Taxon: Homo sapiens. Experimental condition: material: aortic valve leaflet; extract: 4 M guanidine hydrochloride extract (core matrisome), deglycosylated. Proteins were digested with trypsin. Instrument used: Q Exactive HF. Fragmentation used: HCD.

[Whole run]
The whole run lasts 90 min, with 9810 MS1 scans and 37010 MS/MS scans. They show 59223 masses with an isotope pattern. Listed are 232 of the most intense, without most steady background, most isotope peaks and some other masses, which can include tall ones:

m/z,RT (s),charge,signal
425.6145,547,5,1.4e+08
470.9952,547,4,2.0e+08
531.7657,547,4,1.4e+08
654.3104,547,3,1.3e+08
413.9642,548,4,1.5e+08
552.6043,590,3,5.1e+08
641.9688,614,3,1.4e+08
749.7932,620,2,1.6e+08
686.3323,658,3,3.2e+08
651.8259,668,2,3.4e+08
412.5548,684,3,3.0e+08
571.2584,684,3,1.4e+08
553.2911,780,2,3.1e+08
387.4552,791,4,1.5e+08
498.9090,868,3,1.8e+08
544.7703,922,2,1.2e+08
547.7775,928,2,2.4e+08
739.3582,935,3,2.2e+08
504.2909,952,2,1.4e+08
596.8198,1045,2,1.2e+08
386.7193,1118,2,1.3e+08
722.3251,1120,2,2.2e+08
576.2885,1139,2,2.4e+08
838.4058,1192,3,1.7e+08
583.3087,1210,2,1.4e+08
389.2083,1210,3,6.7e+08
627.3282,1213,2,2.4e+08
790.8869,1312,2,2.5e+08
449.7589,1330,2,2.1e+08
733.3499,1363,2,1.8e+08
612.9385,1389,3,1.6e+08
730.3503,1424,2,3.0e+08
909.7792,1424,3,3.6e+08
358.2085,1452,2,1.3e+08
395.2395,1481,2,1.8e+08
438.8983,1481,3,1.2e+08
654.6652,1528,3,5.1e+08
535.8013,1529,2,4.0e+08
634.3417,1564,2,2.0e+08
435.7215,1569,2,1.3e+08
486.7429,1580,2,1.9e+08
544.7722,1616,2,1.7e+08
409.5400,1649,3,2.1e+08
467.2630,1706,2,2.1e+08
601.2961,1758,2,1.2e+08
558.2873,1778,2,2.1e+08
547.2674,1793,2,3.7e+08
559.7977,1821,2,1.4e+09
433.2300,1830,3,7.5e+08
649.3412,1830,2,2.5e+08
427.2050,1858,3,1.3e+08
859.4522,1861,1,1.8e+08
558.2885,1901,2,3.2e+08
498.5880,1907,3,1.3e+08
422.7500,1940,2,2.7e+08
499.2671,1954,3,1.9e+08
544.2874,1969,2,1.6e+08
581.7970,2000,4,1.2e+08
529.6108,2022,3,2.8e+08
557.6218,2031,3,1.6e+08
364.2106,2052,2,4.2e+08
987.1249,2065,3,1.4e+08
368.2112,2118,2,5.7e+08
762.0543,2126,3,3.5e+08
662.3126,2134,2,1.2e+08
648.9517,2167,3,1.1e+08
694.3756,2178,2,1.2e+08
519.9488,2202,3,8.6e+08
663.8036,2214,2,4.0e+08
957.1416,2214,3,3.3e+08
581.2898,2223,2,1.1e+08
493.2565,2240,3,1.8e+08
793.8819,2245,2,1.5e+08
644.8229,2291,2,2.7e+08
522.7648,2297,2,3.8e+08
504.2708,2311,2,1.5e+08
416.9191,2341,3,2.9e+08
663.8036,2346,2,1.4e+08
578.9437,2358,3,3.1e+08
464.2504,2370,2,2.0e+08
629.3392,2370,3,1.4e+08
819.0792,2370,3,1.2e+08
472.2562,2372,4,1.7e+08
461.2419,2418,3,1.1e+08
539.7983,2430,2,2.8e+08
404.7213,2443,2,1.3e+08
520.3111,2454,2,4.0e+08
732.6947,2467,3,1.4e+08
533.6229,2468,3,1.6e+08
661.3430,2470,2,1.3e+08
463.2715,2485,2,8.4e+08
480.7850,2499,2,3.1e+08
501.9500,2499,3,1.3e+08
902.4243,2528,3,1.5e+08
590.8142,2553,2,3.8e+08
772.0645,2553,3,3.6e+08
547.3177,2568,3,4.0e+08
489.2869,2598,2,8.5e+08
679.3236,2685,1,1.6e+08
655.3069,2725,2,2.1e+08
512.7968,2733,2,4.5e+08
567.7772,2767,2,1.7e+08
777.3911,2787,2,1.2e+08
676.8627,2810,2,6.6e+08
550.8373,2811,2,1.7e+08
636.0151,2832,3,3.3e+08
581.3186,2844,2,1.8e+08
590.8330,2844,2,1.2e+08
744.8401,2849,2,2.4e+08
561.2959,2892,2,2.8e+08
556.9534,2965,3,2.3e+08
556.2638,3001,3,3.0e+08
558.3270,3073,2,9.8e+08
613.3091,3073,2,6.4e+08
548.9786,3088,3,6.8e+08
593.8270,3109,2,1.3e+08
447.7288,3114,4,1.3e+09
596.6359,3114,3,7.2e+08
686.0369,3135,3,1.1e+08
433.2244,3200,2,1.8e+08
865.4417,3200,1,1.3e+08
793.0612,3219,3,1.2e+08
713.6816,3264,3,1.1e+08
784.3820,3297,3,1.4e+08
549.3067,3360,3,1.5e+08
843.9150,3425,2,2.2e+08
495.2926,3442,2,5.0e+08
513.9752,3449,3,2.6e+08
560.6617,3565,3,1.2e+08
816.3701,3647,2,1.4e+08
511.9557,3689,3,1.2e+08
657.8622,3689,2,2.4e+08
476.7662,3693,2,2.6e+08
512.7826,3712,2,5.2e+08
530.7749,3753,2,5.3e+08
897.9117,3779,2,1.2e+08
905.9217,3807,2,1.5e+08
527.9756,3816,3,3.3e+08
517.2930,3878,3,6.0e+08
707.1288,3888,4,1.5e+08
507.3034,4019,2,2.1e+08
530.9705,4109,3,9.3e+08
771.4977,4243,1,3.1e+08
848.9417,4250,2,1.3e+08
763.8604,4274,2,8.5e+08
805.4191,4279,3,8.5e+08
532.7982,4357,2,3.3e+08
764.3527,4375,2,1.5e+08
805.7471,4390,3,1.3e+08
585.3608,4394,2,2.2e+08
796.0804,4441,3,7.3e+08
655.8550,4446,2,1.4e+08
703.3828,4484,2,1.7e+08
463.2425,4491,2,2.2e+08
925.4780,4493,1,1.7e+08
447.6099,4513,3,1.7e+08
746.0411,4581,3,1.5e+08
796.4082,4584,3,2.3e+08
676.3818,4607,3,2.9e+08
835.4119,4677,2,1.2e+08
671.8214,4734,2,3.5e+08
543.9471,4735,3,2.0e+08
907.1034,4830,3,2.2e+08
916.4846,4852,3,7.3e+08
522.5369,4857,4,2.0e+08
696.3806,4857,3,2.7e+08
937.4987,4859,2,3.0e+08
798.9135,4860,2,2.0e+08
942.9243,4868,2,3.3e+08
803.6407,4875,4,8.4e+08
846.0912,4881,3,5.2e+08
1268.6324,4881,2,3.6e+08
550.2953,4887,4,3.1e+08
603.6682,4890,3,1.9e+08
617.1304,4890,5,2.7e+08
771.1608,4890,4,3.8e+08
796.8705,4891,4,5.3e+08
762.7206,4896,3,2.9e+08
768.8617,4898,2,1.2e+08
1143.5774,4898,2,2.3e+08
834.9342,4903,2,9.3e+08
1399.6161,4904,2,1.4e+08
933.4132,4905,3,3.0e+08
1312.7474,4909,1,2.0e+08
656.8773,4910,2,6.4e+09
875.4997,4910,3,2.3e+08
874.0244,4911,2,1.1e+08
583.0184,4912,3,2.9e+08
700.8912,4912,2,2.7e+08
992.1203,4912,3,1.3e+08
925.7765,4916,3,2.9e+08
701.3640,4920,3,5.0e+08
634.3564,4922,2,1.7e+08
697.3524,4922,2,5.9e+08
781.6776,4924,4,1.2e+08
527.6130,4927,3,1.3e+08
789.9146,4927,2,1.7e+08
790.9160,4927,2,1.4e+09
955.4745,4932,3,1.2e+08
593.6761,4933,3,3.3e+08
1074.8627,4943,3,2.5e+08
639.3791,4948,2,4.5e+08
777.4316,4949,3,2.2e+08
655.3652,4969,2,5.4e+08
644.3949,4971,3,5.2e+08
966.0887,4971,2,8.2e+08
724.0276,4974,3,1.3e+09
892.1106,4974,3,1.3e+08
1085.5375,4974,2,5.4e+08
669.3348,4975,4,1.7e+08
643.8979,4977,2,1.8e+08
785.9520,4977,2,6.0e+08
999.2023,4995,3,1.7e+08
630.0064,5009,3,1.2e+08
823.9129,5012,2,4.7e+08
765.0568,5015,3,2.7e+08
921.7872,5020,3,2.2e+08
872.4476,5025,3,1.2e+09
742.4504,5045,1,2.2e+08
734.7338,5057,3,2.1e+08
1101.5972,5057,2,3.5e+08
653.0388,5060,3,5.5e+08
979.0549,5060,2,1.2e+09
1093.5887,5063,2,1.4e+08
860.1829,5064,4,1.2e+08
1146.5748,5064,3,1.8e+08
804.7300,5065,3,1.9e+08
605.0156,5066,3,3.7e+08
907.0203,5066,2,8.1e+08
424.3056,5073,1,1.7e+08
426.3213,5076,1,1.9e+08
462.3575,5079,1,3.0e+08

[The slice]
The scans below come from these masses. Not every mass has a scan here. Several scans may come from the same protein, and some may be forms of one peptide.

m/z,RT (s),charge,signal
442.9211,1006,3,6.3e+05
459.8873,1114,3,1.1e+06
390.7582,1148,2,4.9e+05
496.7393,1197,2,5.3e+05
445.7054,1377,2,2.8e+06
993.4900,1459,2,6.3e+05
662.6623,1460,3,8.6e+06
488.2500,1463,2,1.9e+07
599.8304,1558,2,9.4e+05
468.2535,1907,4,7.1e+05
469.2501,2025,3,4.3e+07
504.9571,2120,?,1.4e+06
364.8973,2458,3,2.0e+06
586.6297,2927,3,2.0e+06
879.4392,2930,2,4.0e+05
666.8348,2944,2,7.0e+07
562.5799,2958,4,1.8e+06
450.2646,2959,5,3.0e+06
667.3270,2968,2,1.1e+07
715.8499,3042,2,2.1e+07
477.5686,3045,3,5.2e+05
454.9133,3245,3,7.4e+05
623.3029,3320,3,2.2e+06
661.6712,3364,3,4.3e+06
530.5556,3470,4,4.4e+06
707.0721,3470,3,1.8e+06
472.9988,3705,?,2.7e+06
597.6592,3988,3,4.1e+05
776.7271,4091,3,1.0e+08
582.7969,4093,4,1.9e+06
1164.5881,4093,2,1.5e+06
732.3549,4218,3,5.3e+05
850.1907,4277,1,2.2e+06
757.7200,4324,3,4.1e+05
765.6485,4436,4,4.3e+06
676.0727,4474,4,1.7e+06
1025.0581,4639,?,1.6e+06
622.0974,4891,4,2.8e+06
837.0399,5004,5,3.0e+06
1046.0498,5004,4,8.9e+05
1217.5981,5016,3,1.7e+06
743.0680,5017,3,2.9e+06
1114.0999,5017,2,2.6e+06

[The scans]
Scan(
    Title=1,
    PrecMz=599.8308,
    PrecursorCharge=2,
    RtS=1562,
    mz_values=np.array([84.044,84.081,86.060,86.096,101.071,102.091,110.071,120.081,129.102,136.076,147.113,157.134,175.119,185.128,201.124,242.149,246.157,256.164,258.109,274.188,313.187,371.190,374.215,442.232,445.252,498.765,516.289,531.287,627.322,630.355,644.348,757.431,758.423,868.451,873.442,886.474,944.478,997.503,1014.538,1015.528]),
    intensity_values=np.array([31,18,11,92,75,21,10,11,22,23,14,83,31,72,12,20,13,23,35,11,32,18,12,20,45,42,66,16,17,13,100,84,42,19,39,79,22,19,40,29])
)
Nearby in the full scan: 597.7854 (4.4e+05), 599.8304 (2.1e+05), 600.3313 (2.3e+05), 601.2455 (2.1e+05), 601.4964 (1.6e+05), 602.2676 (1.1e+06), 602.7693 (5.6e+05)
Possible sequences:
  ALQELQAAQAR (99%)
Labelled peaks: y6 644.348; imm. L/I 86.096; y7 757.431; a2 157.134; y8 886.474; imm. Q 101.071; b2 185.128; y5 516.289; y4 445.252; y9-H2O++ 498.765; y9 1014.538; int QE 258.109; b3 313.187; y1 175.119; imm. E-H2O 84.044; b4 442.232; int LQ 242.149; y9-NH3 997.503; int LQE 371.190; y6-NH3 627.322; y2 246.157; y3 374.215

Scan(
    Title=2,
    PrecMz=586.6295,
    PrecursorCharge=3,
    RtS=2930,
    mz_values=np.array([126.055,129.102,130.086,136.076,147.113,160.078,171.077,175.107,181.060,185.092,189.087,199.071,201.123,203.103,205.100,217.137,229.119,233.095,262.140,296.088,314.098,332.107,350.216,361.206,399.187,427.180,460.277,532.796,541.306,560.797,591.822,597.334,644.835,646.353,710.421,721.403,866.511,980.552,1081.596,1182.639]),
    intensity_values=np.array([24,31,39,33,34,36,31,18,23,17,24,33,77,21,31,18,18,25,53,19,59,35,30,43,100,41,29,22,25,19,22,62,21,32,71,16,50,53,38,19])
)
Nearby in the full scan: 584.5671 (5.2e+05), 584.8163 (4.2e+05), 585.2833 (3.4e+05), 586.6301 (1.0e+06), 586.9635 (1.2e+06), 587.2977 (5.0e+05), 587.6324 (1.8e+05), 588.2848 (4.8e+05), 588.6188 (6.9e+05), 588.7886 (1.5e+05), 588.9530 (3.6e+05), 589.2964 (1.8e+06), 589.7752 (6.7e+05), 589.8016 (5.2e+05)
Possible sequences:
  ESDIMTTNGVIHVVDK (99%)
Labelled peaks: int DI-CO 201.123; y6 710.421; y5 597.334; b3-H2O 314.098; y9 980.552; y2 262.140; y8 866.511; y3 361.206; b4-H2O 427.180; y1-NH3 130.086; y10 1081.596; b3 332.107; y1 147.113; b2-H2O 199.071; int MT-CO 205.100; y1-H2O 129.102; int VIH 350.216; y4 460.277; int MT 233.095; y10++ 541.306; a2 189.087; y10-NH3++ 532.796; y11++ 591.822; int TT 203.103; y11 1182.639; int TT-CO 175.107; int DI 229.119; int TT-H2O 185.092

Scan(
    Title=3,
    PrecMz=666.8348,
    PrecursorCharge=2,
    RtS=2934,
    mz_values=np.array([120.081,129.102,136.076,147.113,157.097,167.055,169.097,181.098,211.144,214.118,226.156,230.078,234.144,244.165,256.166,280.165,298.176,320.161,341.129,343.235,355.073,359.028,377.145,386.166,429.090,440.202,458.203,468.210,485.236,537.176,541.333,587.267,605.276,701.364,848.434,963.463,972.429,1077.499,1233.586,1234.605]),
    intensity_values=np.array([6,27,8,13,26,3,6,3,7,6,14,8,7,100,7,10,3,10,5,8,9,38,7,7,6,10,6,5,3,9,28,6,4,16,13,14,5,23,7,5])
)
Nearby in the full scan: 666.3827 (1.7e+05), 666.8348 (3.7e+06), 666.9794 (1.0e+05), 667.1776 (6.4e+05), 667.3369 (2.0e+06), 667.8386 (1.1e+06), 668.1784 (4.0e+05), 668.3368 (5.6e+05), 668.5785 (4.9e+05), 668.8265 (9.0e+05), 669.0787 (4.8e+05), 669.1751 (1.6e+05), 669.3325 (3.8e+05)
Possible sequences:
  VGVNDFC[Carbamidomethyl]PTVPK (99%)
Labelled peaks: y2 244.165; y5 541.333; a2 129.102; b2 157.097; y9 1077.499; y6 701.364; y8 963.463; y2-H2O 226.156; y7 848.434; y1 147.113; int PTV-H2O 280.165; int NDFC[Carbamidomethyl] 537.176; y3 343.235; int ND 230.078; b3 256.166; int NDF 377.145; int GVND 386.166; y11 1233.586; imm. F 120.081; int VN 214.118; int C[Carbamidomethyl]PTV 458.203; b5-NH3 468.210; b9-H2O 972.429; b5 485.236; int PTV 298.176

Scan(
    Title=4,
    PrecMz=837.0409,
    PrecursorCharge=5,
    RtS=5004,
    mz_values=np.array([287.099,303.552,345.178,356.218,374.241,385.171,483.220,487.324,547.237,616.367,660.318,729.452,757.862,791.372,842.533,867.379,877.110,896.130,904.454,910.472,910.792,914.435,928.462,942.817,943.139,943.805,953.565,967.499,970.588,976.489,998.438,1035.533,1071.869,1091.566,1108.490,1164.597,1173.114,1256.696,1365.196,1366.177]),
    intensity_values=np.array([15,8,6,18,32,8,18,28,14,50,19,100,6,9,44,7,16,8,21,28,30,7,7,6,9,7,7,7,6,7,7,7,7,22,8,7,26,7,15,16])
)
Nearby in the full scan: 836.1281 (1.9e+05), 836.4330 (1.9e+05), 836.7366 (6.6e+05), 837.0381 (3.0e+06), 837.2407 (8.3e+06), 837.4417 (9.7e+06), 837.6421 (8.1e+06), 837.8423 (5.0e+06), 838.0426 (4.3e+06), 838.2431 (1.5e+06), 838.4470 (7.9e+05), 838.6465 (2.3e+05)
Possible sequences:
  SKESDIMTTN[Deamidated]GVIHVVDKLLYPADTPVGNDQLLEILNK (85%)
Labelled peaks: y6 729.452; y5 616.367; y7 842.533; y3 374.241; b25+++ 910.472; y4 487.324; b21++ 1173.114; b20++ 1091.566; b6 660.318; int PVGND 483.220; y6-H2O++ 356.218; int GND 287.099; b25++ 1365.196; b5 547.237; b7 791.372; int PADT 385.171; b10 1108.490; b21-NH3++ 1164.597; y8-NH3 953.565; b17++ 914.435; y11 1256.696; b26+++ 942.817; y8 970.588; b3 345.178; b14++ 757.862

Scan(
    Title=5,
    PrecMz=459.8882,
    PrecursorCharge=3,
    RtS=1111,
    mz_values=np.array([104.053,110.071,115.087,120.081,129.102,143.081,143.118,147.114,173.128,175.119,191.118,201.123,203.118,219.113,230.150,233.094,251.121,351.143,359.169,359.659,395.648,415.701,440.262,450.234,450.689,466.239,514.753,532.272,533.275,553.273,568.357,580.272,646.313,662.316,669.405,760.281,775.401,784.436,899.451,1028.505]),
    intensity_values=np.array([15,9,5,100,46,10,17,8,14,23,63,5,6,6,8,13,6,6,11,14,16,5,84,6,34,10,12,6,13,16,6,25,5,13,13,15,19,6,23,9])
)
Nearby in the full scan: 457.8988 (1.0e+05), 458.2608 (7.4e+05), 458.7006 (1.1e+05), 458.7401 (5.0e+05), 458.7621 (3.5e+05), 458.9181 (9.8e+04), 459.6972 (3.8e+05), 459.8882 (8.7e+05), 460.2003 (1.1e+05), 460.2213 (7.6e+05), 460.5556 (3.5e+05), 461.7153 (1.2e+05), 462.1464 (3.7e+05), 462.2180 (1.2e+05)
Possible sequences:
  AFMEDN[Deamidated]TKPAPR (99%)
Labelled peaks: imm. F 120.081; y4 440.262; a2 191.118; y10++ 580.272; y8 899.451; y1 175.119; imm. M 104.053; y6 669.405; y9++ 514.753; y9 1028.505; int TK 230.150; y8++ 450.234; b2 219.113; y5 568.357; y7 784.436

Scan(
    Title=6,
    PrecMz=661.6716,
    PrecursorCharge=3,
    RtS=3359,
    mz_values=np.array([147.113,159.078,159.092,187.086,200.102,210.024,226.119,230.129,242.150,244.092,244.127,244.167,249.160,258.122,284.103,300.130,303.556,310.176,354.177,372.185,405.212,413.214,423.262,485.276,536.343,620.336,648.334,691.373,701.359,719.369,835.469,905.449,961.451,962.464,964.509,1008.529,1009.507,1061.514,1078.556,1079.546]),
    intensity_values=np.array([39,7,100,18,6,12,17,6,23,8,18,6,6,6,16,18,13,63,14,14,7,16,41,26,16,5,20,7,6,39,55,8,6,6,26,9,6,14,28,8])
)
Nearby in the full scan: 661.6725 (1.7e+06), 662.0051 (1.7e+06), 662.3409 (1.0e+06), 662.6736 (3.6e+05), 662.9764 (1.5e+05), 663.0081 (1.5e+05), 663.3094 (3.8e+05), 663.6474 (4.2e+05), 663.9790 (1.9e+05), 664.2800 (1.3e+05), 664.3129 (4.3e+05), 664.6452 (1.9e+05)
Possible sequences:
  DKQLYAWNEGNQIIYK (99%)
Labelled peaks: imm. W 159.092; y2 310.176; y7 835.469; y3 423.262; y1 147.113; b6 719.369; y9 1078.556; b4 485.276; y8 964.509; int QL 242.150; b5 648.334; b2 244.127; int GNQ 300.130; b2-H2O 226.119; y4 536.343; int GNQI 413.214; y9-NH3 1061.514; b3-H2O 354.177; b3 372.185; b7 905.449; int NE 244.092; int QLY 405.212; a6 691.373; int AW 258.122; b6-H2O 701.359; int AW-CO 230.129; a5 620.336

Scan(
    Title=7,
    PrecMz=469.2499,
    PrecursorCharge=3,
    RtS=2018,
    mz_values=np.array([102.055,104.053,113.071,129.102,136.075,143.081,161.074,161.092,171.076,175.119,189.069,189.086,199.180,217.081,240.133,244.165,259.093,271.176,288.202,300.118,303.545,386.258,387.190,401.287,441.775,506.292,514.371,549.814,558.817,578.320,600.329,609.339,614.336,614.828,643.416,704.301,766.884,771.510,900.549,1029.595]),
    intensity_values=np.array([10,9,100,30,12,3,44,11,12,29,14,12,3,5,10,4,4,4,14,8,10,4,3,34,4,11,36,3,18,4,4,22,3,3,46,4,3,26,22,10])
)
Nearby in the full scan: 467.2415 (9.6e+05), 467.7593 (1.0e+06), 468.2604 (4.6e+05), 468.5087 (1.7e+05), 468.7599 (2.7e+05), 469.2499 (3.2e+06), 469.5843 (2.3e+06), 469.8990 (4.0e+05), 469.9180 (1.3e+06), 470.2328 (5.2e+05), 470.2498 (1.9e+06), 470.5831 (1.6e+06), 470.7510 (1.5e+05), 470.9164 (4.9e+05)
Possible sequences:
  GMTSEEKEILIR (99%)
Labelled peaks: y5 643.416; a2 161.074; y4 514.371; y3 401.287; y1 175.119; y6 771.510; y10++ 609.339; y7 900.549; y9++ 558.817; b2 189.069; y2 288.202; int TS 189.086; int TS-H2O 171.076; int TS-CO 161.092; y8-H2O++ 506.292; imm. E 102.055; y8 1029.595; imm. M 104.053; int SE 217.081; y10-H2O++ 600.329; y7-H2O++ 441.775; y2-NH3 271.176; int EE 259.093; y6++ 386.258; int EEK 387.190; y9-H2O++ 549.814

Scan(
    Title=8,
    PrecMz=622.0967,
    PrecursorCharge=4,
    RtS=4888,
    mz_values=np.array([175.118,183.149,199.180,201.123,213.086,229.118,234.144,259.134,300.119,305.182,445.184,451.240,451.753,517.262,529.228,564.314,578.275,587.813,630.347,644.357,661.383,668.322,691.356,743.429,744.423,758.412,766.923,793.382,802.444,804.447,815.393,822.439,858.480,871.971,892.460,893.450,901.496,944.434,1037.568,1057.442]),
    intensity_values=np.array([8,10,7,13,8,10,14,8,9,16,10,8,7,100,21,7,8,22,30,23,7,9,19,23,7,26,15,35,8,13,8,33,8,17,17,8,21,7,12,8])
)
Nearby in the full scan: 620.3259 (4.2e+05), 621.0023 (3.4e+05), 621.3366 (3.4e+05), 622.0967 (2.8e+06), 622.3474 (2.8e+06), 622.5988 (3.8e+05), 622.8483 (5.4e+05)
Possible sequences:
  KDIVTN[Ammonia-loss]NGVIHLIDQVLIPDSAK (20%)
  KDIVTNN[Ammonia-loss]GVIHLIDQVLIPDSAK (20%)
Positional isomers that this scan does not fully resolve.
Labelled peaks, taking the likeliest candidate: y5 517.262; b15++ 822.439; y6 630.347; b14++ 758.412; b12++ 644.357; y7 743.429; b11++ 587.813; b16++ 871.971; y3 305.182; y2-NH3 201.123; b10 1037.568; int DI 229.118; int PDS 300.119; y5++ 259.134; int PD 213.086

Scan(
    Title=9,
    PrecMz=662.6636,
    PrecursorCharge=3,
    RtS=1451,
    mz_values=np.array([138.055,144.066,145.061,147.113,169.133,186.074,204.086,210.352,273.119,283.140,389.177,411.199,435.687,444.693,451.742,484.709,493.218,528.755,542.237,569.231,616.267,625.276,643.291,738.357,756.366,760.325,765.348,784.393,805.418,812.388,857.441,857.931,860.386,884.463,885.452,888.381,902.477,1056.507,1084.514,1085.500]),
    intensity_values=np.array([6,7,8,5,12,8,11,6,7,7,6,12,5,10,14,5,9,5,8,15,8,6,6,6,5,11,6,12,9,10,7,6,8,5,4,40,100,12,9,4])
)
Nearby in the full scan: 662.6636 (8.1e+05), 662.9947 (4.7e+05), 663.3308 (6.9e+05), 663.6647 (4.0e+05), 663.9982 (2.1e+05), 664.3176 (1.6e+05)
Possible sequences:
  SGQSEDRQPVPGQQMTLK (90%)
Labelled peaks: y8 902.477; b8 888.381; y8++ 451.742; a10 1056.507; int PGQQ 411.199; b7 760.325; b8++ 444.693; b9++ 493.218; b10 1084.514; y7 805.418; int PGQQM 542.237; a8 860.386; b2 145.061; int PGQ 283.140; y15++ 857.441; b3 273.119; int PGQQMT 643.291; y1 147.113; b8-H2O++ 435.687; b9-NH3++ 484.709; y8-H2O 884.463; y8-NH3 885.452

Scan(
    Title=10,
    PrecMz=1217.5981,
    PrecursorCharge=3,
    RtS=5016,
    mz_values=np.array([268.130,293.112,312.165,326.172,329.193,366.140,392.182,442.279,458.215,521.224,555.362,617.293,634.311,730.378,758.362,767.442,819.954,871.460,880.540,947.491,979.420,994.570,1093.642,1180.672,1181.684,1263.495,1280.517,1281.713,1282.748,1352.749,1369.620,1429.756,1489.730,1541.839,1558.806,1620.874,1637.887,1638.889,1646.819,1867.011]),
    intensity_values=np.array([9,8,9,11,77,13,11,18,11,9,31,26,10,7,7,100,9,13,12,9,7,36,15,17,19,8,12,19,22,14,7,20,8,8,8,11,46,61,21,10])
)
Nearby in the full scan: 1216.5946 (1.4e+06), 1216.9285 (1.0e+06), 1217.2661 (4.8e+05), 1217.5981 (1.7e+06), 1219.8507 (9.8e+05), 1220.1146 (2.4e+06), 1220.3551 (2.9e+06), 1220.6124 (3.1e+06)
Possible sequences:
  GMN[Deamidated]ALHVLEMSANPLDNNGIEPGAFEGVTVFHIR (25%)
  GMNALHVLEMSAN[Deamidated]PLDNNGIEPGAFEGVTVFHIR (15%)
  GMNALHVLEMSANPLDNN[Deamidated]GIEPGAFEGVTVFHIR (10%)
Positional isomers that this scan does not fully resolve.
Labelled peaks, taking the likeliest candidate: y13 1429.756; y14 1558.806; b13 1369.620

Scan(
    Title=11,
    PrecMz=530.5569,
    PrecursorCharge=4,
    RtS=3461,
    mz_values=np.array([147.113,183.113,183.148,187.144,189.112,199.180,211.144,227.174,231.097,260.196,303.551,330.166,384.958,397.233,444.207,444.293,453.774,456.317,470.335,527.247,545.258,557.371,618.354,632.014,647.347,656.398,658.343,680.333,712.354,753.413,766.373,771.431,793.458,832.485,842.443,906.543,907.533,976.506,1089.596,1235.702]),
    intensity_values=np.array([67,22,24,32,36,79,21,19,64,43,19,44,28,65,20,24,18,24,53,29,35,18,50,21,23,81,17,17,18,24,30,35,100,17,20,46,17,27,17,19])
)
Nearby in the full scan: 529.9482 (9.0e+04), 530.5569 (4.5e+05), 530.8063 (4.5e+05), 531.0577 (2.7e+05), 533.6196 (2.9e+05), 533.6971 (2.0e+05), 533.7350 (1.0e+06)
Possible sequences:
  LIKEGETITEVIHGEPIIK (99%)
Labelled peaks: y7 793.458; y6 656.398; a2 199.180; y1 147.113; y7++ 397.233; int ET 231.097; y4 470.335; y11++ 618.354; y8 906.543; int TEV 330.166; y2 260.196; b7 771.431; y3++ 187.144; b7-H2O 753.413; int PI-CO 183.148; int PI 211.144; int KEGE 444.207; b2 227.174; y11 1235.702; y8++ 453.774

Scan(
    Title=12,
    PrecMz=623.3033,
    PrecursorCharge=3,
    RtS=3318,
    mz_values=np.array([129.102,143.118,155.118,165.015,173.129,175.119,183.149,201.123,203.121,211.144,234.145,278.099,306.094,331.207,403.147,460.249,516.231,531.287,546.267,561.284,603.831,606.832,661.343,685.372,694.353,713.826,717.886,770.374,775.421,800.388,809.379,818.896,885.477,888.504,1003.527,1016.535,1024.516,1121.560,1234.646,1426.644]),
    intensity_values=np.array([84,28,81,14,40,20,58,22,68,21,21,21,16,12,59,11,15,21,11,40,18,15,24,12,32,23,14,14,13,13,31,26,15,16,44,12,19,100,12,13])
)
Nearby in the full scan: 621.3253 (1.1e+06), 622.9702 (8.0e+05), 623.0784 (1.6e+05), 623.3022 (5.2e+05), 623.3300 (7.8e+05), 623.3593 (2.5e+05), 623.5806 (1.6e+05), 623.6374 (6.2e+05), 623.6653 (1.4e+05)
Possible sequences:
  LGAC[Carbamidomethyl]N[Deamidated]DTLQQLMEVFK (20%)
  LGAC[Carbamidomethyl]NDTLQ[Deamidated]QLMEVFK (15%)
  LGAC[Carbamidomethyl]NDTLQQ[Deamidated]LMEVFK (10%)
Labelled peaks, taking the likeliest candidate: y1-H2O 129.102; a2 143.118

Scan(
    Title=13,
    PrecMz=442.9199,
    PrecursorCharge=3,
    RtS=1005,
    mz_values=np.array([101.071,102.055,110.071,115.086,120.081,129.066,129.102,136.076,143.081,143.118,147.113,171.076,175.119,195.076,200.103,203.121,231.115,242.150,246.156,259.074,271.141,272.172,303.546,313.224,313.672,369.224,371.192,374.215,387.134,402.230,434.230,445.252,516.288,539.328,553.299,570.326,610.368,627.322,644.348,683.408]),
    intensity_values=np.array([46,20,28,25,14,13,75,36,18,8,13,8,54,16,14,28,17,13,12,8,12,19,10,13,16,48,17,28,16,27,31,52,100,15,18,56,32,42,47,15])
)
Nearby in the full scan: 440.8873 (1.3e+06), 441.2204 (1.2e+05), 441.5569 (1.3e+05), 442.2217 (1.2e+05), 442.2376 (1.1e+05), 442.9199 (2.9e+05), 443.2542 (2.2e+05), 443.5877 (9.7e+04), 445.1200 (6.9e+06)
Relative to scan 1, the neutral mass is about 128.09 Da heavier. The peaks in common include scan 1's y1, y2, y3, y4, y5 and y6. Moved by the same mass: that scan's b2 to 313.224 (b3 here), b4 to 570.326 (b5 here).
Possible sequences:
  KALQELQAAQAR (99%)
Labelled peaks: y5 516.288; b5 570.326; y1 175.119; y4 445.252; y6 644.348; imm. Q 101.071; y6-NH3 627.322; y3 374.215; int AA-CO 115.086; imm. E 102.055; b5-NH3 553.299; int AA 143.081; int LQE 371.192; b6 683.408; int QA 200.103; int LQ 242.150; b3 313.224; y2 246.156; int QAA 271.141

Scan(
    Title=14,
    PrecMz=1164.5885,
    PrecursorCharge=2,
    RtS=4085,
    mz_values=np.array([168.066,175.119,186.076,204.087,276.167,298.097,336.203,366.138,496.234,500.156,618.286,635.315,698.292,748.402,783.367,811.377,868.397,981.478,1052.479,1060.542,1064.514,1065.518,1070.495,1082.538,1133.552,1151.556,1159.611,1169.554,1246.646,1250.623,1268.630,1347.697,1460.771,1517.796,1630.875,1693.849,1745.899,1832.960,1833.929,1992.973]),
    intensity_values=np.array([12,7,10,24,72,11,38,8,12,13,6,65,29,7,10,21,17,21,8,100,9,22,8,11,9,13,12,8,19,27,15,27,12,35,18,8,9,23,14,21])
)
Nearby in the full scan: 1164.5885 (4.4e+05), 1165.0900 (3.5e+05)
Possible sequences:
  VVHC[Carbamidomethyl]SDLGLTSVPTNIPFDTR (99%)
Labelled peaks: y9 1060.542; y2 276.167; y5 635.315; b3 336.203; y14 1517.796; b6 698.292; b12-H2O 1250.623; y12 1347.697; y19++ 1065.518; b7 811.377; b9 981.478; y18 1992.973; y11 1246.646; y15 1630.875; b8 868.397; b12 1268.630; int HC[Carbamidomethyl]SD 500.156; b11-H2O 1151.556; y13 1460.771; y10 1159.611; b4 496.234; int HC[Carbamidomethyl] 298.097; b10 1082.538; y16 1745.899; b10-H2O 1064.514; b16 1693.849; b11 1169.554; y1 175.119; y6 748.402; y5-NH3 618.286

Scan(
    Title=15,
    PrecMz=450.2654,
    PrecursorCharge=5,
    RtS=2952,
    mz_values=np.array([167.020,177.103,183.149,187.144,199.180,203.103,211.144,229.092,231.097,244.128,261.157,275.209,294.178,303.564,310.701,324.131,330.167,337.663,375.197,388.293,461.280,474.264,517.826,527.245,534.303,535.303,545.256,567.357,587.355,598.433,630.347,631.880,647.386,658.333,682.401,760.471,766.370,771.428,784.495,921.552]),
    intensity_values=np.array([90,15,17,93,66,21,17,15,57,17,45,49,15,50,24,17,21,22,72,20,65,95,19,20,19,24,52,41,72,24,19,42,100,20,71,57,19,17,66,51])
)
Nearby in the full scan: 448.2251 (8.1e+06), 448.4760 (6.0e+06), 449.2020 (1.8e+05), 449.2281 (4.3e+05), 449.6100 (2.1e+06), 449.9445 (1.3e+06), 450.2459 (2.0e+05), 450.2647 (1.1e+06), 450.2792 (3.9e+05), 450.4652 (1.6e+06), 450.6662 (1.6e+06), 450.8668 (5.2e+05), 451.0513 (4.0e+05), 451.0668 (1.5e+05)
Against scan 11, this peptide measures about 128.09 Da heavier. Shared peaks include scan 11's b7. Moved by the same mass: that scan's y1 to 275.209 (y2 here), y2 to 388.293 (y3 here), y4 to 598.433 (y5 here), y6 to 784.495 (y7 here), y7 to 921.552 (y8 here).
Possible sequences:
  LIKEGETITEVIHGEPIIKK (99%)
Labelled peaks: y12++ 682.401; a2 199.180; y7 784.495; y8++ 461.280; y8 921.552; y2 275.209; y11++ 631.880; y10++ 567.357; y5 598.433; int TEV 330.167; y3 388.293; y9++ 517.826; int HGE 324.131; b7 771.428

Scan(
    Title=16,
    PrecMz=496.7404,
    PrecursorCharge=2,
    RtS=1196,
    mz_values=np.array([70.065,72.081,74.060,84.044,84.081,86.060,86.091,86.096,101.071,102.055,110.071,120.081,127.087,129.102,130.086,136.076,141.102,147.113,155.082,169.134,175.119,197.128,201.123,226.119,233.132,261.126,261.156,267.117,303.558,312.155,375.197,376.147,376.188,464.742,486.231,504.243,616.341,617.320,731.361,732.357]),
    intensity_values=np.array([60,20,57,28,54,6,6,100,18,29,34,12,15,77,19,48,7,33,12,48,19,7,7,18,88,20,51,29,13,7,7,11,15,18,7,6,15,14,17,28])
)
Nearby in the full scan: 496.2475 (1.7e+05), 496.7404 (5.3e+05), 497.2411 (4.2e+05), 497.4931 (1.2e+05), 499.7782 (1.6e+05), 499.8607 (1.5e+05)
Possible sequences:
  M[Oxidation]LDLQN[Deamidated]NK (85%)
  M[Oxidation]LDLQ[Deamidated]NNK (15%)
Positional isomers that this scan does not fully resolve.
Labelled peaks, taking the likeliest candidate: imm. L/I 86.096; a2 233.132; y1-H2O 129.102; imm. K-NH3 84.081; y2 261.156; y1 147.113; imm. Q-NH3 84.044; y6 732.357; b2 261.126; y1-NH3 130.086; imm. Q 101.071; precursor-CH4SO++ 464.742; y3 376.188; y5 617.320; b3 376.147; b2-CH4SO 197.128; b3-CH4SO 312.155; y4-H2O 486.231; y4 504.243

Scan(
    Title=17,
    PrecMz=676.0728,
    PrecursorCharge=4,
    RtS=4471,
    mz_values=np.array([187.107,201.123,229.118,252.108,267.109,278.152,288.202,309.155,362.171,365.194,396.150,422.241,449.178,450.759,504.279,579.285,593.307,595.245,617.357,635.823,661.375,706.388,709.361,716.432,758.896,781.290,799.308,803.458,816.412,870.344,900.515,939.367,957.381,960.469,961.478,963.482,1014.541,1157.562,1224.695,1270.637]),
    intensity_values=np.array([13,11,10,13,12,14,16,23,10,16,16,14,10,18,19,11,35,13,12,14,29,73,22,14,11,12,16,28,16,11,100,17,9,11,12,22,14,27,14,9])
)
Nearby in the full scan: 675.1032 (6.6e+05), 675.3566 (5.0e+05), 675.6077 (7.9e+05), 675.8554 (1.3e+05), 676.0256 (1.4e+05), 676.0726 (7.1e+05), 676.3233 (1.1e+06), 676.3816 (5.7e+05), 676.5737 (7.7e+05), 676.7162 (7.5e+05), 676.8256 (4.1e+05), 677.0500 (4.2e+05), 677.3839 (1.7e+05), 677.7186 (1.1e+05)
Possible sequences:
  EHEAQSN[Deamidated]ASLDVFLGHTNVEELMK picked at isotope +2 (80%)
Labelled peaks: y10 1157.562; y12++ 709.361; y8 963.482; y14++ 816.412; b3 396.150; y2 278.152; y11++ 635.823; b5 595.245; b2 267.109; y13++ 758.896; y10++ 579.285; int DVF 362.171; b4-H2O 449.178; y11 1270.637

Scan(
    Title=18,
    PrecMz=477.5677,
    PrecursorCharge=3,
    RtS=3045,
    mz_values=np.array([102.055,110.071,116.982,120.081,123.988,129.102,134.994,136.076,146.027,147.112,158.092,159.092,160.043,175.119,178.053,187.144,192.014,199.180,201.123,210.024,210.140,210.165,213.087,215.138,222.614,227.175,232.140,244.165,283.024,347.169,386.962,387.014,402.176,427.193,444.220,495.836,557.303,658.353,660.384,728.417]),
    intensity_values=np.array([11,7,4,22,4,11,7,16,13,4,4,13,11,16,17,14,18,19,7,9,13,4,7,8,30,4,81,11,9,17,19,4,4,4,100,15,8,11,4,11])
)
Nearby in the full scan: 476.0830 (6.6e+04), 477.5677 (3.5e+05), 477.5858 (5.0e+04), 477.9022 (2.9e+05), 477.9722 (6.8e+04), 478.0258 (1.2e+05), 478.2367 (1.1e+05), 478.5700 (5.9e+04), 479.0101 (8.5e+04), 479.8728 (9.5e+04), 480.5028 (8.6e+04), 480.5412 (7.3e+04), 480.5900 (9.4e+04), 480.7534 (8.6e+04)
Possible sequences:
  ITGWGEETLPDGR (99%)
Labelled peaks: y4 444.220; y2 232.140; y4++ 222.614; y3 347.169; y1 175.119; a2 187.144; imm. W 159.092; imm. E 102.055; a3 244.165; y6 658.353; y5 557.303; b2 215.138; int PD 213.087; y4-NH3 427.193; int TGWG 402.176; y1-NH3 158.092

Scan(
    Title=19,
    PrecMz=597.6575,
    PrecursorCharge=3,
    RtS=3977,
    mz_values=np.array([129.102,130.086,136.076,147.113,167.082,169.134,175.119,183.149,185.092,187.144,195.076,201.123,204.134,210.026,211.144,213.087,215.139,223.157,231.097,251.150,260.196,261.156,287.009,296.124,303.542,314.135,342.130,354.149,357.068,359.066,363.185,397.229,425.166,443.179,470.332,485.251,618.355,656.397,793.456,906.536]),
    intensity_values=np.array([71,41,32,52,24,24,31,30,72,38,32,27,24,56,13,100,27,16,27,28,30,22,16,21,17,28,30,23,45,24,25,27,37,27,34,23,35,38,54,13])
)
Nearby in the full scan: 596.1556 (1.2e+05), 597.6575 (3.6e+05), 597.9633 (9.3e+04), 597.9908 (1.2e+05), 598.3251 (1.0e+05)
Relative to scan 11, this peptide measures about 328.25 Da lighter. Recurring here: scan 11's y2, y3++, y4, y6, y7, y7++, y8 and y11++. Moved by the same mass: scan 11's b7 to 443.179 (b4 here).
Possible sequences:
  [Delta:H(2)C(2)]-EGETITEVIHGEPIIK (90%)
Labelled peaks: b2 213.087; a2 185.092; y1-H2O 129.102; y7 793.456; y1 147.113; y1-NH3 130.086; y3++ 187.144; y6 656.397; b4-H2O 425.166; y11++ 618.355; y4 470.332; b2-H2O 195.076; b3 342.130; int PI-CO 183.149; y2 260.196; int IH 251.150; a3 314.135; int TI 215.139; b4 443.179; y7++ 397.229; int ET 231.097; int IH-CO 223.157; int PI 211.144; y8 906.536

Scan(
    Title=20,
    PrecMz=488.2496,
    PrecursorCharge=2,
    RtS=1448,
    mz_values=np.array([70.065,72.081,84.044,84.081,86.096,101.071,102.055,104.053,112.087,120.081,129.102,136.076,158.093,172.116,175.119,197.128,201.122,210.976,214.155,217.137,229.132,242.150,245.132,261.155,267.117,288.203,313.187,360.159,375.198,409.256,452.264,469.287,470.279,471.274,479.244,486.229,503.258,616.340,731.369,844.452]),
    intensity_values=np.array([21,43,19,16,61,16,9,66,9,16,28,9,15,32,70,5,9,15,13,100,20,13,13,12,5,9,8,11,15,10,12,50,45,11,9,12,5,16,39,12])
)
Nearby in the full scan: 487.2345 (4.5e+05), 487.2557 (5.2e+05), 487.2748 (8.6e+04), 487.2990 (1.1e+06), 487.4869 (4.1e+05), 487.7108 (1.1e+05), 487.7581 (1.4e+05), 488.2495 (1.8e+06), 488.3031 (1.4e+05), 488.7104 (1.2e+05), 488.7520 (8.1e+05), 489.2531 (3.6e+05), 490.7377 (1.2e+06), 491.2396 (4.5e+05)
Possible sequences:
  MLDLQNNK (99%)
Labelled peaks: a2 217.137; imm. M 104.053; imm. L/I 86.096; y6 731.369; y1-H2O 129.102; imm. Q-NH3 84.044; imm. Q 101.071; imm. K-NH3 84.081; y5 616.340; y3 375.198; int LQ-CO 214.155; int LQ 242.150; b2 245.132; y2 261.155; y4-NH3 486.229; y7 844.452; b3 360.159; precursor-H2O++ 479.244; y4 503.258

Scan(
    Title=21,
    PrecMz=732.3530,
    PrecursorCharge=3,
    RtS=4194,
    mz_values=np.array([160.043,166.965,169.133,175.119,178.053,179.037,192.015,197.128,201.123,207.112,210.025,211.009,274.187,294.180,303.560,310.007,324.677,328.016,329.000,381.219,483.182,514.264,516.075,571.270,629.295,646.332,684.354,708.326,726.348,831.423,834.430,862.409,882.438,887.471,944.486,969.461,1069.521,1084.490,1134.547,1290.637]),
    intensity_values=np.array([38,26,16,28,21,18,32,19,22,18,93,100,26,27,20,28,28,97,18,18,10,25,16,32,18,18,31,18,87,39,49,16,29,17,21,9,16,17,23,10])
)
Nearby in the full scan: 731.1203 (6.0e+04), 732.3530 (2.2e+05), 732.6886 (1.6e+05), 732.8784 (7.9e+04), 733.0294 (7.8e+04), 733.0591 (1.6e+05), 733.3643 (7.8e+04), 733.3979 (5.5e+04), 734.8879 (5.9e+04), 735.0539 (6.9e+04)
Possible sequences:
  FSYSKN[Deamidated]ETYQLFLSYSSK picked at isotope +2 (45%)
  FSYSKNETYQ[Deamidated]LFLSYSSK picked at isotope +2 (15%)
Labelled peaks, taking the likeliest candidate: y7 831.423; y5 571.270; y6 684.354; a2 207.112

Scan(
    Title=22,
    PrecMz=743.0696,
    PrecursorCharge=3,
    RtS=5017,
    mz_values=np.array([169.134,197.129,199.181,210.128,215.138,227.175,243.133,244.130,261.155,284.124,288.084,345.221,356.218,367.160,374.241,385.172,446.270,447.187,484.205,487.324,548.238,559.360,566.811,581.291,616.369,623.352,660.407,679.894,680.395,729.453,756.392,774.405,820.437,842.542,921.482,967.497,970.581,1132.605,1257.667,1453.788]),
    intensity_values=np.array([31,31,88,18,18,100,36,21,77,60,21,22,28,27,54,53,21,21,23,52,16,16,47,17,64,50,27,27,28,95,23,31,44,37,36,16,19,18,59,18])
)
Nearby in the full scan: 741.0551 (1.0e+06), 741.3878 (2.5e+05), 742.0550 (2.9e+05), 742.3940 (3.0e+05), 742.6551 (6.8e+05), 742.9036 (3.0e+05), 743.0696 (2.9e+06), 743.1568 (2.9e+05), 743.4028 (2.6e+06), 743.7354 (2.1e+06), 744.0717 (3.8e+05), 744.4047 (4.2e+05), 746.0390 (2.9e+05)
Compared with scan 4, the neutral mass is about 1953.98 Da lighter. Shared peaks include scan 4's y3, y4, y5, y6, y7 and y8.
Possible sequences:
  LLYPADTPVGN[Deamidated]DQLLEILNK (90%)
  LLYPADTPVGNDQ[Deamidated]LLEILNK (5%)
Positional isomers that this scan does not fully resolve.
Labelled peaks, taking the likeliest candidate: b2 227.175; y6 729.453; a2 199.181; y2 261.155; y5 616.369; int PAD 284.124; y11 1257.667; y3 374.241; int PADT 385.172; y4 487.324; y7 842.542; int LE 243.133; int PV-CO 169.134; int PV 197.129; b7 774.405; y6-H2O++ 356.218; int PVGN[Deamidated]D 484.205; b7-H2O 756.392; int GN[Deamidated]D 288.084; y2-NH3 244.130; int YPAD 447.187; y8 970.581; y13 1453.788; int LE-CO 215.138; int PADTPV 581.291

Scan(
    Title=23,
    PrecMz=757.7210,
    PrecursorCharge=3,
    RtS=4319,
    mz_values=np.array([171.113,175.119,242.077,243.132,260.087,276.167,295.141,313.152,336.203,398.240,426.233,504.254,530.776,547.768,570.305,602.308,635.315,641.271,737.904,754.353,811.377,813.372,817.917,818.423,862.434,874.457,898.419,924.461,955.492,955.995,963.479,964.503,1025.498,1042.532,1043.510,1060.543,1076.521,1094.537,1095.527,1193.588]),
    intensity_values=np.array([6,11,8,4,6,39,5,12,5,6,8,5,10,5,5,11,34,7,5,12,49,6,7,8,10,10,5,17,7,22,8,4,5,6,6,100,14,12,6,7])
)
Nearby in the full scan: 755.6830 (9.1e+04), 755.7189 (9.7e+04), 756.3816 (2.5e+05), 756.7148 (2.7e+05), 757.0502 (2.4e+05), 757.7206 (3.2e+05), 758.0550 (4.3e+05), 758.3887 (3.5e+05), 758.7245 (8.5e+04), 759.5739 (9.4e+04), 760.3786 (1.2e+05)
Against scan 14, the neutral mass is about 57.02 Da lighter. Recurring here: scan 14's b3, y1, y2, y5 and y9. Shifted by that mass: scan 14's b6 to 641.271, b7 to 754.353, b8 to 811.377, b9 to 924.461, b10 to 1025.498.
Possible sequences:
  VVHCSDLGLTSVPTNIPFDTR (99%)
Labelled peaks: y9 1060.543; b8 811.377; y2 276.167; y5 635.315; b9 924.461; b11-H2O 1094.537; int PTN 313.152; b7 754.353; y1 175.119; y9++ 530.776; y7 862.434; int PTNI 426.233; b12-H2O 1193.588; b6 641.271; y9-H2O 1042.532; y9-NH3 1043.510; int LG 171.113; b10-H2O++ 504.254; b11-H2O++ 547.768; b3 336.203; b10 1025.498; int PTN-H2O 295.141

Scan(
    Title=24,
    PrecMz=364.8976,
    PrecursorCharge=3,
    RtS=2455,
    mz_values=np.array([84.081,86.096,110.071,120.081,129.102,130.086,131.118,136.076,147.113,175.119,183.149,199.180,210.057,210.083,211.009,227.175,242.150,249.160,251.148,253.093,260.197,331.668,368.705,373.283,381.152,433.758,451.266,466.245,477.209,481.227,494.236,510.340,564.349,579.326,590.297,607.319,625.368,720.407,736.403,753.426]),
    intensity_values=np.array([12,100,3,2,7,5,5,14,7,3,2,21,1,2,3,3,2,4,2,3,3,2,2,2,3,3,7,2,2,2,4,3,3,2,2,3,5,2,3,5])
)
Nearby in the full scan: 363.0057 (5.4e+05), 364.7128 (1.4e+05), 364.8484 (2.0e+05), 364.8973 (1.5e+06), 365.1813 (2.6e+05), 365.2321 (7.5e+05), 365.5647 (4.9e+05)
Possible sequences:
  LILQN[Deamidated]HILK (99%)
Labelled peaks: imm. L/I 86.096; a2 199.180; imm. K-NH3 84.081; y1-H2O 129.102; y1 147.113; y1-NH3 130.086; y5 625.368; y6 753.426; int LQN[Deamidated]H 494.236; y6-NH3 736.403; y7++ 433.758; int N[Deamidated]H 253.093; y4 510.340; y2 260.197; imm. H 110.071; int QN[Deamidated]H 381.152; b2 227.175; int HI 251.148; y6-NH3++ 368.705; b6 720.407; y3 373.283; int LQ 242.150

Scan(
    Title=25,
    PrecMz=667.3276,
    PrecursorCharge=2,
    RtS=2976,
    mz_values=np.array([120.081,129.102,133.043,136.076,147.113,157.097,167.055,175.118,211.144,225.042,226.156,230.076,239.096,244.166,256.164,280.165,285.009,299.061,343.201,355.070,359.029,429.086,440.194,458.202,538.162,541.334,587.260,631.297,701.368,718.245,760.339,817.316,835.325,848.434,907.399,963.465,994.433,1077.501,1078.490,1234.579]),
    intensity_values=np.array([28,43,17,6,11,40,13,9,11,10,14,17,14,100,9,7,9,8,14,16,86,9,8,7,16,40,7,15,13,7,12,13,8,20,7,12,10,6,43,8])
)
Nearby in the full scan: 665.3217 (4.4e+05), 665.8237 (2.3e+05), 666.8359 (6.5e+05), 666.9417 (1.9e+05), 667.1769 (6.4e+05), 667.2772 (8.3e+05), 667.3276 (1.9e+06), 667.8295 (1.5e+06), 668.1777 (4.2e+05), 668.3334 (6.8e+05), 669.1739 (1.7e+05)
Relative to scan 3, this peptide measures about 0.99 Da heavier. Shared peaks include scan 3's b2, b3, y1, y2, y5, y6, y7 and y8. Shifted by that mass: scan 3's y9 to 1078.490, y11 to 1234.579.
Possible sequences:
  VGVN[Deamidated]DFC[Carbamidomethyl]PTVPK (99%)
Labelled peaks: y2 244.166; a2 129.102; y9 1078.490; b2 157.097; y5 541.334; imm. F 120.081; y7 848.434; imm. C(cam) 133.043; int N[Deamidated]DFC[Carbamidomethyl] 538.162; y2-H2O 226.156; y6 701.368; y8 963.465; y1 147.113; b3 256.164; y11 1234.579

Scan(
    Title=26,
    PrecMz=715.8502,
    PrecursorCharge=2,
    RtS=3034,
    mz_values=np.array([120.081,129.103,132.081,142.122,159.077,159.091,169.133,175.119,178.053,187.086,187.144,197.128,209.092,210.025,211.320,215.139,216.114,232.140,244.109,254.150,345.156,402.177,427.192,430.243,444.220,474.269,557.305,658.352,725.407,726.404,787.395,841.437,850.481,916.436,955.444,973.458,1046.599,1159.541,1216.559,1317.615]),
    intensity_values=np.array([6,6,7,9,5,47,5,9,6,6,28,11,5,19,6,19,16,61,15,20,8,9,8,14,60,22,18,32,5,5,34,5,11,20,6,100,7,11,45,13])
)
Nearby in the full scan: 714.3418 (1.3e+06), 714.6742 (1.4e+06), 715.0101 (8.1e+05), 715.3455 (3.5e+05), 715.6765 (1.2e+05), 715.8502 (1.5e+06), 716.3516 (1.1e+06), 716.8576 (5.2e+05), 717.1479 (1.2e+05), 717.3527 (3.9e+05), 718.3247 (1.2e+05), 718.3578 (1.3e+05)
Same neutral mass as scan 18, in a different charge state and at about the same time. Shared peaks include that scan's b2, y1, y2, y4, y5 and y6.
Possible sequences:
  ITGWGEETLPDGR (99%)
Labelled peaks: y9 973.458; y2 232.140; y4 444.220; imm. W 159.091; y11 1216.559; y7 787.395; y6 658.352; a2 187.144; y8 916.436; b3-H2O 254.150; b2 215.139; y5 557.305; int GW-CO 216.114; int GW 244.109; y12 1317.615; b2-H2O 197.128; y10 1159.541; y1 175.119; int TGWG 402.177; y4-NH3 427.192; int TGW 345.156; y9-H2O 955.444; int TG 159.077

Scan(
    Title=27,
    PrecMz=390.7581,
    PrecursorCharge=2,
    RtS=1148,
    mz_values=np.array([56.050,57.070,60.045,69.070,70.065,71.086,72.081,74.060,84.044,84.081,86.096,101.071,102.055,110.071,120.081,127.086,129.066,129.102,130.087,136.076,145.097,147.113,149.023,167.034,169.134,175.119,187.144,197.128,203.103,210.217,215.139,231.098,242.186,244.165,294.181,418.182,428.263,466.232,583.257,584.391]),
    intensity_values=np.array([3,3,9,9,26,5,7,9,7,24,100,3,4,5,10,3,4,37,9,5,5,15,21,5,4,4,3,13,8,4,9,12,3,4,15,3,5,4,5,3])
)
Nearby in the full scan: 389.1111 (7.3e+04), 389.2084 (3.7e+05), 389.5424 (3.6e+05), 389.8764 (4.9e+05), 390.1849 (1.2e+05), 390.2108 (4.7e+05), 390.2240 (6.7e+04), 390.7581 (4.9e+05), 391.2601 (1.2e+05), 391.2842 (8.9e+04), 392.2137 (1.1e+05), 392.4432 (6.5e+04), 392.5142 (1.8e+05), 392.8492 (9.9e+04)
Possible sequences: unknown

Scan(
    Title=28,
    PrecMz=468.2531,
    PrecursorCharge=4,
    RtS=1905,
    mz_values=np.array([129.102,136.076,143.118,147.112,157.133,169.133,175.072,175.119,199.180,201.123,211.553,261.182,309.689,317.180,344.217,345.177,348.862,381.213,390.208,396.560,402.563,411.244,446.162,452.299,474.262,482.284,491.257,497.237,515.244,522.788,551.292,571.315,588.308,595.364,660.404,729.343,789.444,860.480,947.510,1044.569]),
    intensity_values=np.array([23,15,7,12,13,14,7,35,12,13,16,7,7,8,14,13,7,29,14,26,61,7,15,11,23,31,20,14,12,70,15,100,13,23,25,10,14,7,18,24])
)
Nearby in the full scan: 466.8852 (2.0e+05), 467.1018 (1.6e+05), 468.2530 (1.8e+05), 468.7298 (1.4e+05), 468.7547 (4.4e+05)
Possible sequences:
  SSGLSTPVPPSAGHLAHVR (99%)
Labelled peaks: y11++ 571.315; y10++ 522.788; y1 175.119; y4 482.284; y11+++ 381.213; y10 1044.569; y5 595.364; y9++ 474.262; y9 947.510; y7 789.444; int LS 201.123; b4 345.177; b6-H2O 515.244; a4 317.180; y10+++ 348.862; y8 860.480; y3 411.244; b2 175.072

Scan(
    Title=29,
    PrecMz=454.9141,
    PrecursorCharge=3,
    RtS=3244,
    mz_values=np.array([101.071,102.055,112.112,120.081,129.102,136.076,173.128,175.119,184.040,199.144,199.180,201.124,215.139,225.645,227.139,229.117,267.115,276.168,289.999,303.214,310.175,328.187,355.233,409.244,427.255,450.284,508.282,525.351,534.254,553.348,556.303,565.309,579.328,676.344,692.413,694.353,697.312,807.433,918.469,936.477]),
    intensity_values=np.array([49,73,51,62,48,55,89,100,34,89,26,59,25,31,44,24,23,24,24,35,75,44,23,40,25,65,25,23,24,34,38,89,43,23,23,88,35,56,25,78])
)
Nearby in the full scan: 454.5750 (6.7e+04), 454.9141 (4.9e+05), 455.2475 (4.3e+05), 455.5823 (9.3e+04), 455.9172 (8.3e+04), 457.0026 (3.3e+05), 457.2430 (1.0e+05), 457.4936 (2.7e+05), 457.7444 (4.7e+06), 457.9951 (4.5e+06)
Possible sequences:
  [Delta:H(2)C(2)]-ISTVELEDFKR (90%)
Labelled peaks: y1 175.119; a2 199.144; int TV-CO 173.128; y4 565.309; y5 694.353; y7 936.477; b3-H2O 310.175; imm. E 102.055; y3 450.284; imm. F 120.081; int TV 201.124; y6 807.433; a1 112.112; b3 328.187; b2 227.139; b4-H2O 409.244; b5 556.303; y2 303.214; y3++ 225.645; y7-H2O 918.469; b4 427.255; int FK 276.168; int VE 229.117; y5-H2O 676.344

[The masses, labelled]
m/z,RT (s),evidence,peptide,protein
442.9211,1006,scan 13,KALQELQAAQAR,KANK2
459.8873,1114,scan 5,AFMEDN[Deamidated]TKPAPR,OLFML1
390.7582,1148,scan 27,unknown,-
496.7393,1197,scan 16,M[Oxidation]LDLQN[Deamidated]NK (site uncertain),ASPN
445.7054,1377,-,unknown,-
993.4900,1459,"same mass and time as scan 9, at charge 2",SGQSEDRQPVPGQQMTLK,C3
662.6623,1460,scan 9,SGQSEDRQPVPGQQMTLK,C3
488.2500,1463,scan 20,MLDLQNNK,ASPN
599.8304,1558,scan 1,ALQELQAAQAR,KANK2
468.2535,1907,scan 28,SSGLSTPVPPSAGHLAHVR,KANK2
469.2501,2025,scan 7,GMTSEEKEILIR,POSTN
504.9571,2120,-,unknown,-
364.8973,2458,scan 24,LILQN[Deamidated]HILK,POSTN
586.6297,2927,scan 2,ESDIMTTNGVIHVVDK,POSTN
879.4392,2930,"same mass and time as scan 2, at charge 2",ESDIMTTNGVIHVVDK,POSTN
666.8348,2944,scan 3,VGVNDFC[Carbamidomethyl]PTVPK,ASPN
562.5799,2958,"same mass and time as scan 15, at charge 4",LIKEGETITEVIHGEPIIKK,POSTN
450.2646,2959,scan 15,LIKEGETITEVIHGEPIIKK,POSTN
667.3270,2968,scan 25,VGVN[Deamidated]DFC[Carbamidomethyl]PTVPK,ASPN
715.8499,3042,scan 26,ITGWGEETLPDGR,TINAGL1
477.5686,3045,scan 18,ITGWGEETLPDGR,TINAGL1
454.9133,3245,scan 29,[Delta:H(2)C(2)]-ISTVELEDFKR,ASPN
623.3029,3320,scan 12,LGAC[Carbamidomethyl]N[Deamidated]DTLQQLMEVFK (only a guess),"SERPINC1, if the peptide is right"
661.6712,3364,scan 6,DKQLYAWNEGNQIIYK,OLFML1
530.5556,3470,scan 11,LIKEGETITEVIHGEPIIK,POSTN
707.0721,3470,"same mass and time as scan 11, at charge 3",LIKEGETITEVIHGEPIIK,POSTN
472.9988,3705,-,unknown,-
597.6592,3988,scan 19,[Delta:H(2)C(2)]-EGETITEVIHGEPIIK,POSTN
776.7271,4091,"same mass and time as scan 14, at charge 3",VVHC[Carbamidomethyl]SDLGLTSVPTNIPFDTR,ASPN
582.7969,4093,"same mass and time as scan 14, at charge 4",VVHC[Carbamidomethyl]SDLGLTSVPTNIPFDTR,ASPN
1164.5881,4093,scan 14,VVHC[Carbamidomethyl]SDLGLTSVPTNIPFDTR,ASPN
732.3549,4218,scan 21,FSYSKN[Deamidated]ETYQLFLSYSSK picked at isotope +2 (only a guess),"C9, if the peptide is right"
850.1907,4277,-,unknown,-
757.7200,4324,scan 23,VVHCSDLGLTSVPTNIPFDTR,ASPN
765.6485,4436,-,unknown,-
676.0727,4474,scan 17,EHEAQSN[Deamidated]ASLDVFLGHTNVEELMK picked at isotope +2 (uncertain),"C1R, if the peptide is right"
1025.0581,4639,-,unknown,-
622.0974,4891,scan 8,KDIVTN[Ammonia-loss]NGVIHLIDQVLIPDSAK (only a guess),"POSTN, if the peptide is right"
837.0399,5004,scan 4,SKESDIMTTN[Deamidated]GVIHVVDKLLYPADTPVGNDQLLEILNK,POSTN
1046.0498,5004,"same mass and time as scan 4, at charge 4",SKESDIMTTN[Deamidated]GVIHVVDKLLYPADTPVGNDQLLEILNK,POSTN
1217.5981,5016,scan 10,GMN[Deamidated]ALHVLEMSANPLDNNGIEPGAFEGVTVFHIR (only a guess),"ASPN, if the peptide is right"
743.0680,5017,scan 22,LLYPADTPVGN[Deamidated]DQLLEILNK (site uncertain),POSTN
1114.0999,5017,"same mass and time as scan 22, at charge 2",LLYPADTPVGN[Deamidated]DQLLEILNK (site uncertain),POSTN

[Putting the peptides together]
- Scans 1, 13 and 28: 3 peptides of KN motif and ankyrin repeat domain-containing protein 2 (KANK2, Q63ZY3). These scans cover residues 171-189 and 298-309 of its 851 residues.
- Scans 2, 4, 7, 11, 15, 19, 22 and 24: 8 peptides of Periostin (POSTN, Q15063). These scans cover residues 427-435, 543-554, 609-646 and 713-732 of its 836 residues. Scan 8 may belong here too.
- Scans 3, 14, 16, 20, 23, 25 and 29: 4 peptides of Asporin (ASPN, Q9BXN1). These scans cover residues 85-113, 253-263 and 327-338 of its 380 residues. Scan 10 may belong here too.
- Scans 5 and 6: 2 peptides of Olfactomedin-like protein 1 (OLFML1, Q6UWY5). These scans cover residues 194-205 and 377-392 of its 402 residues.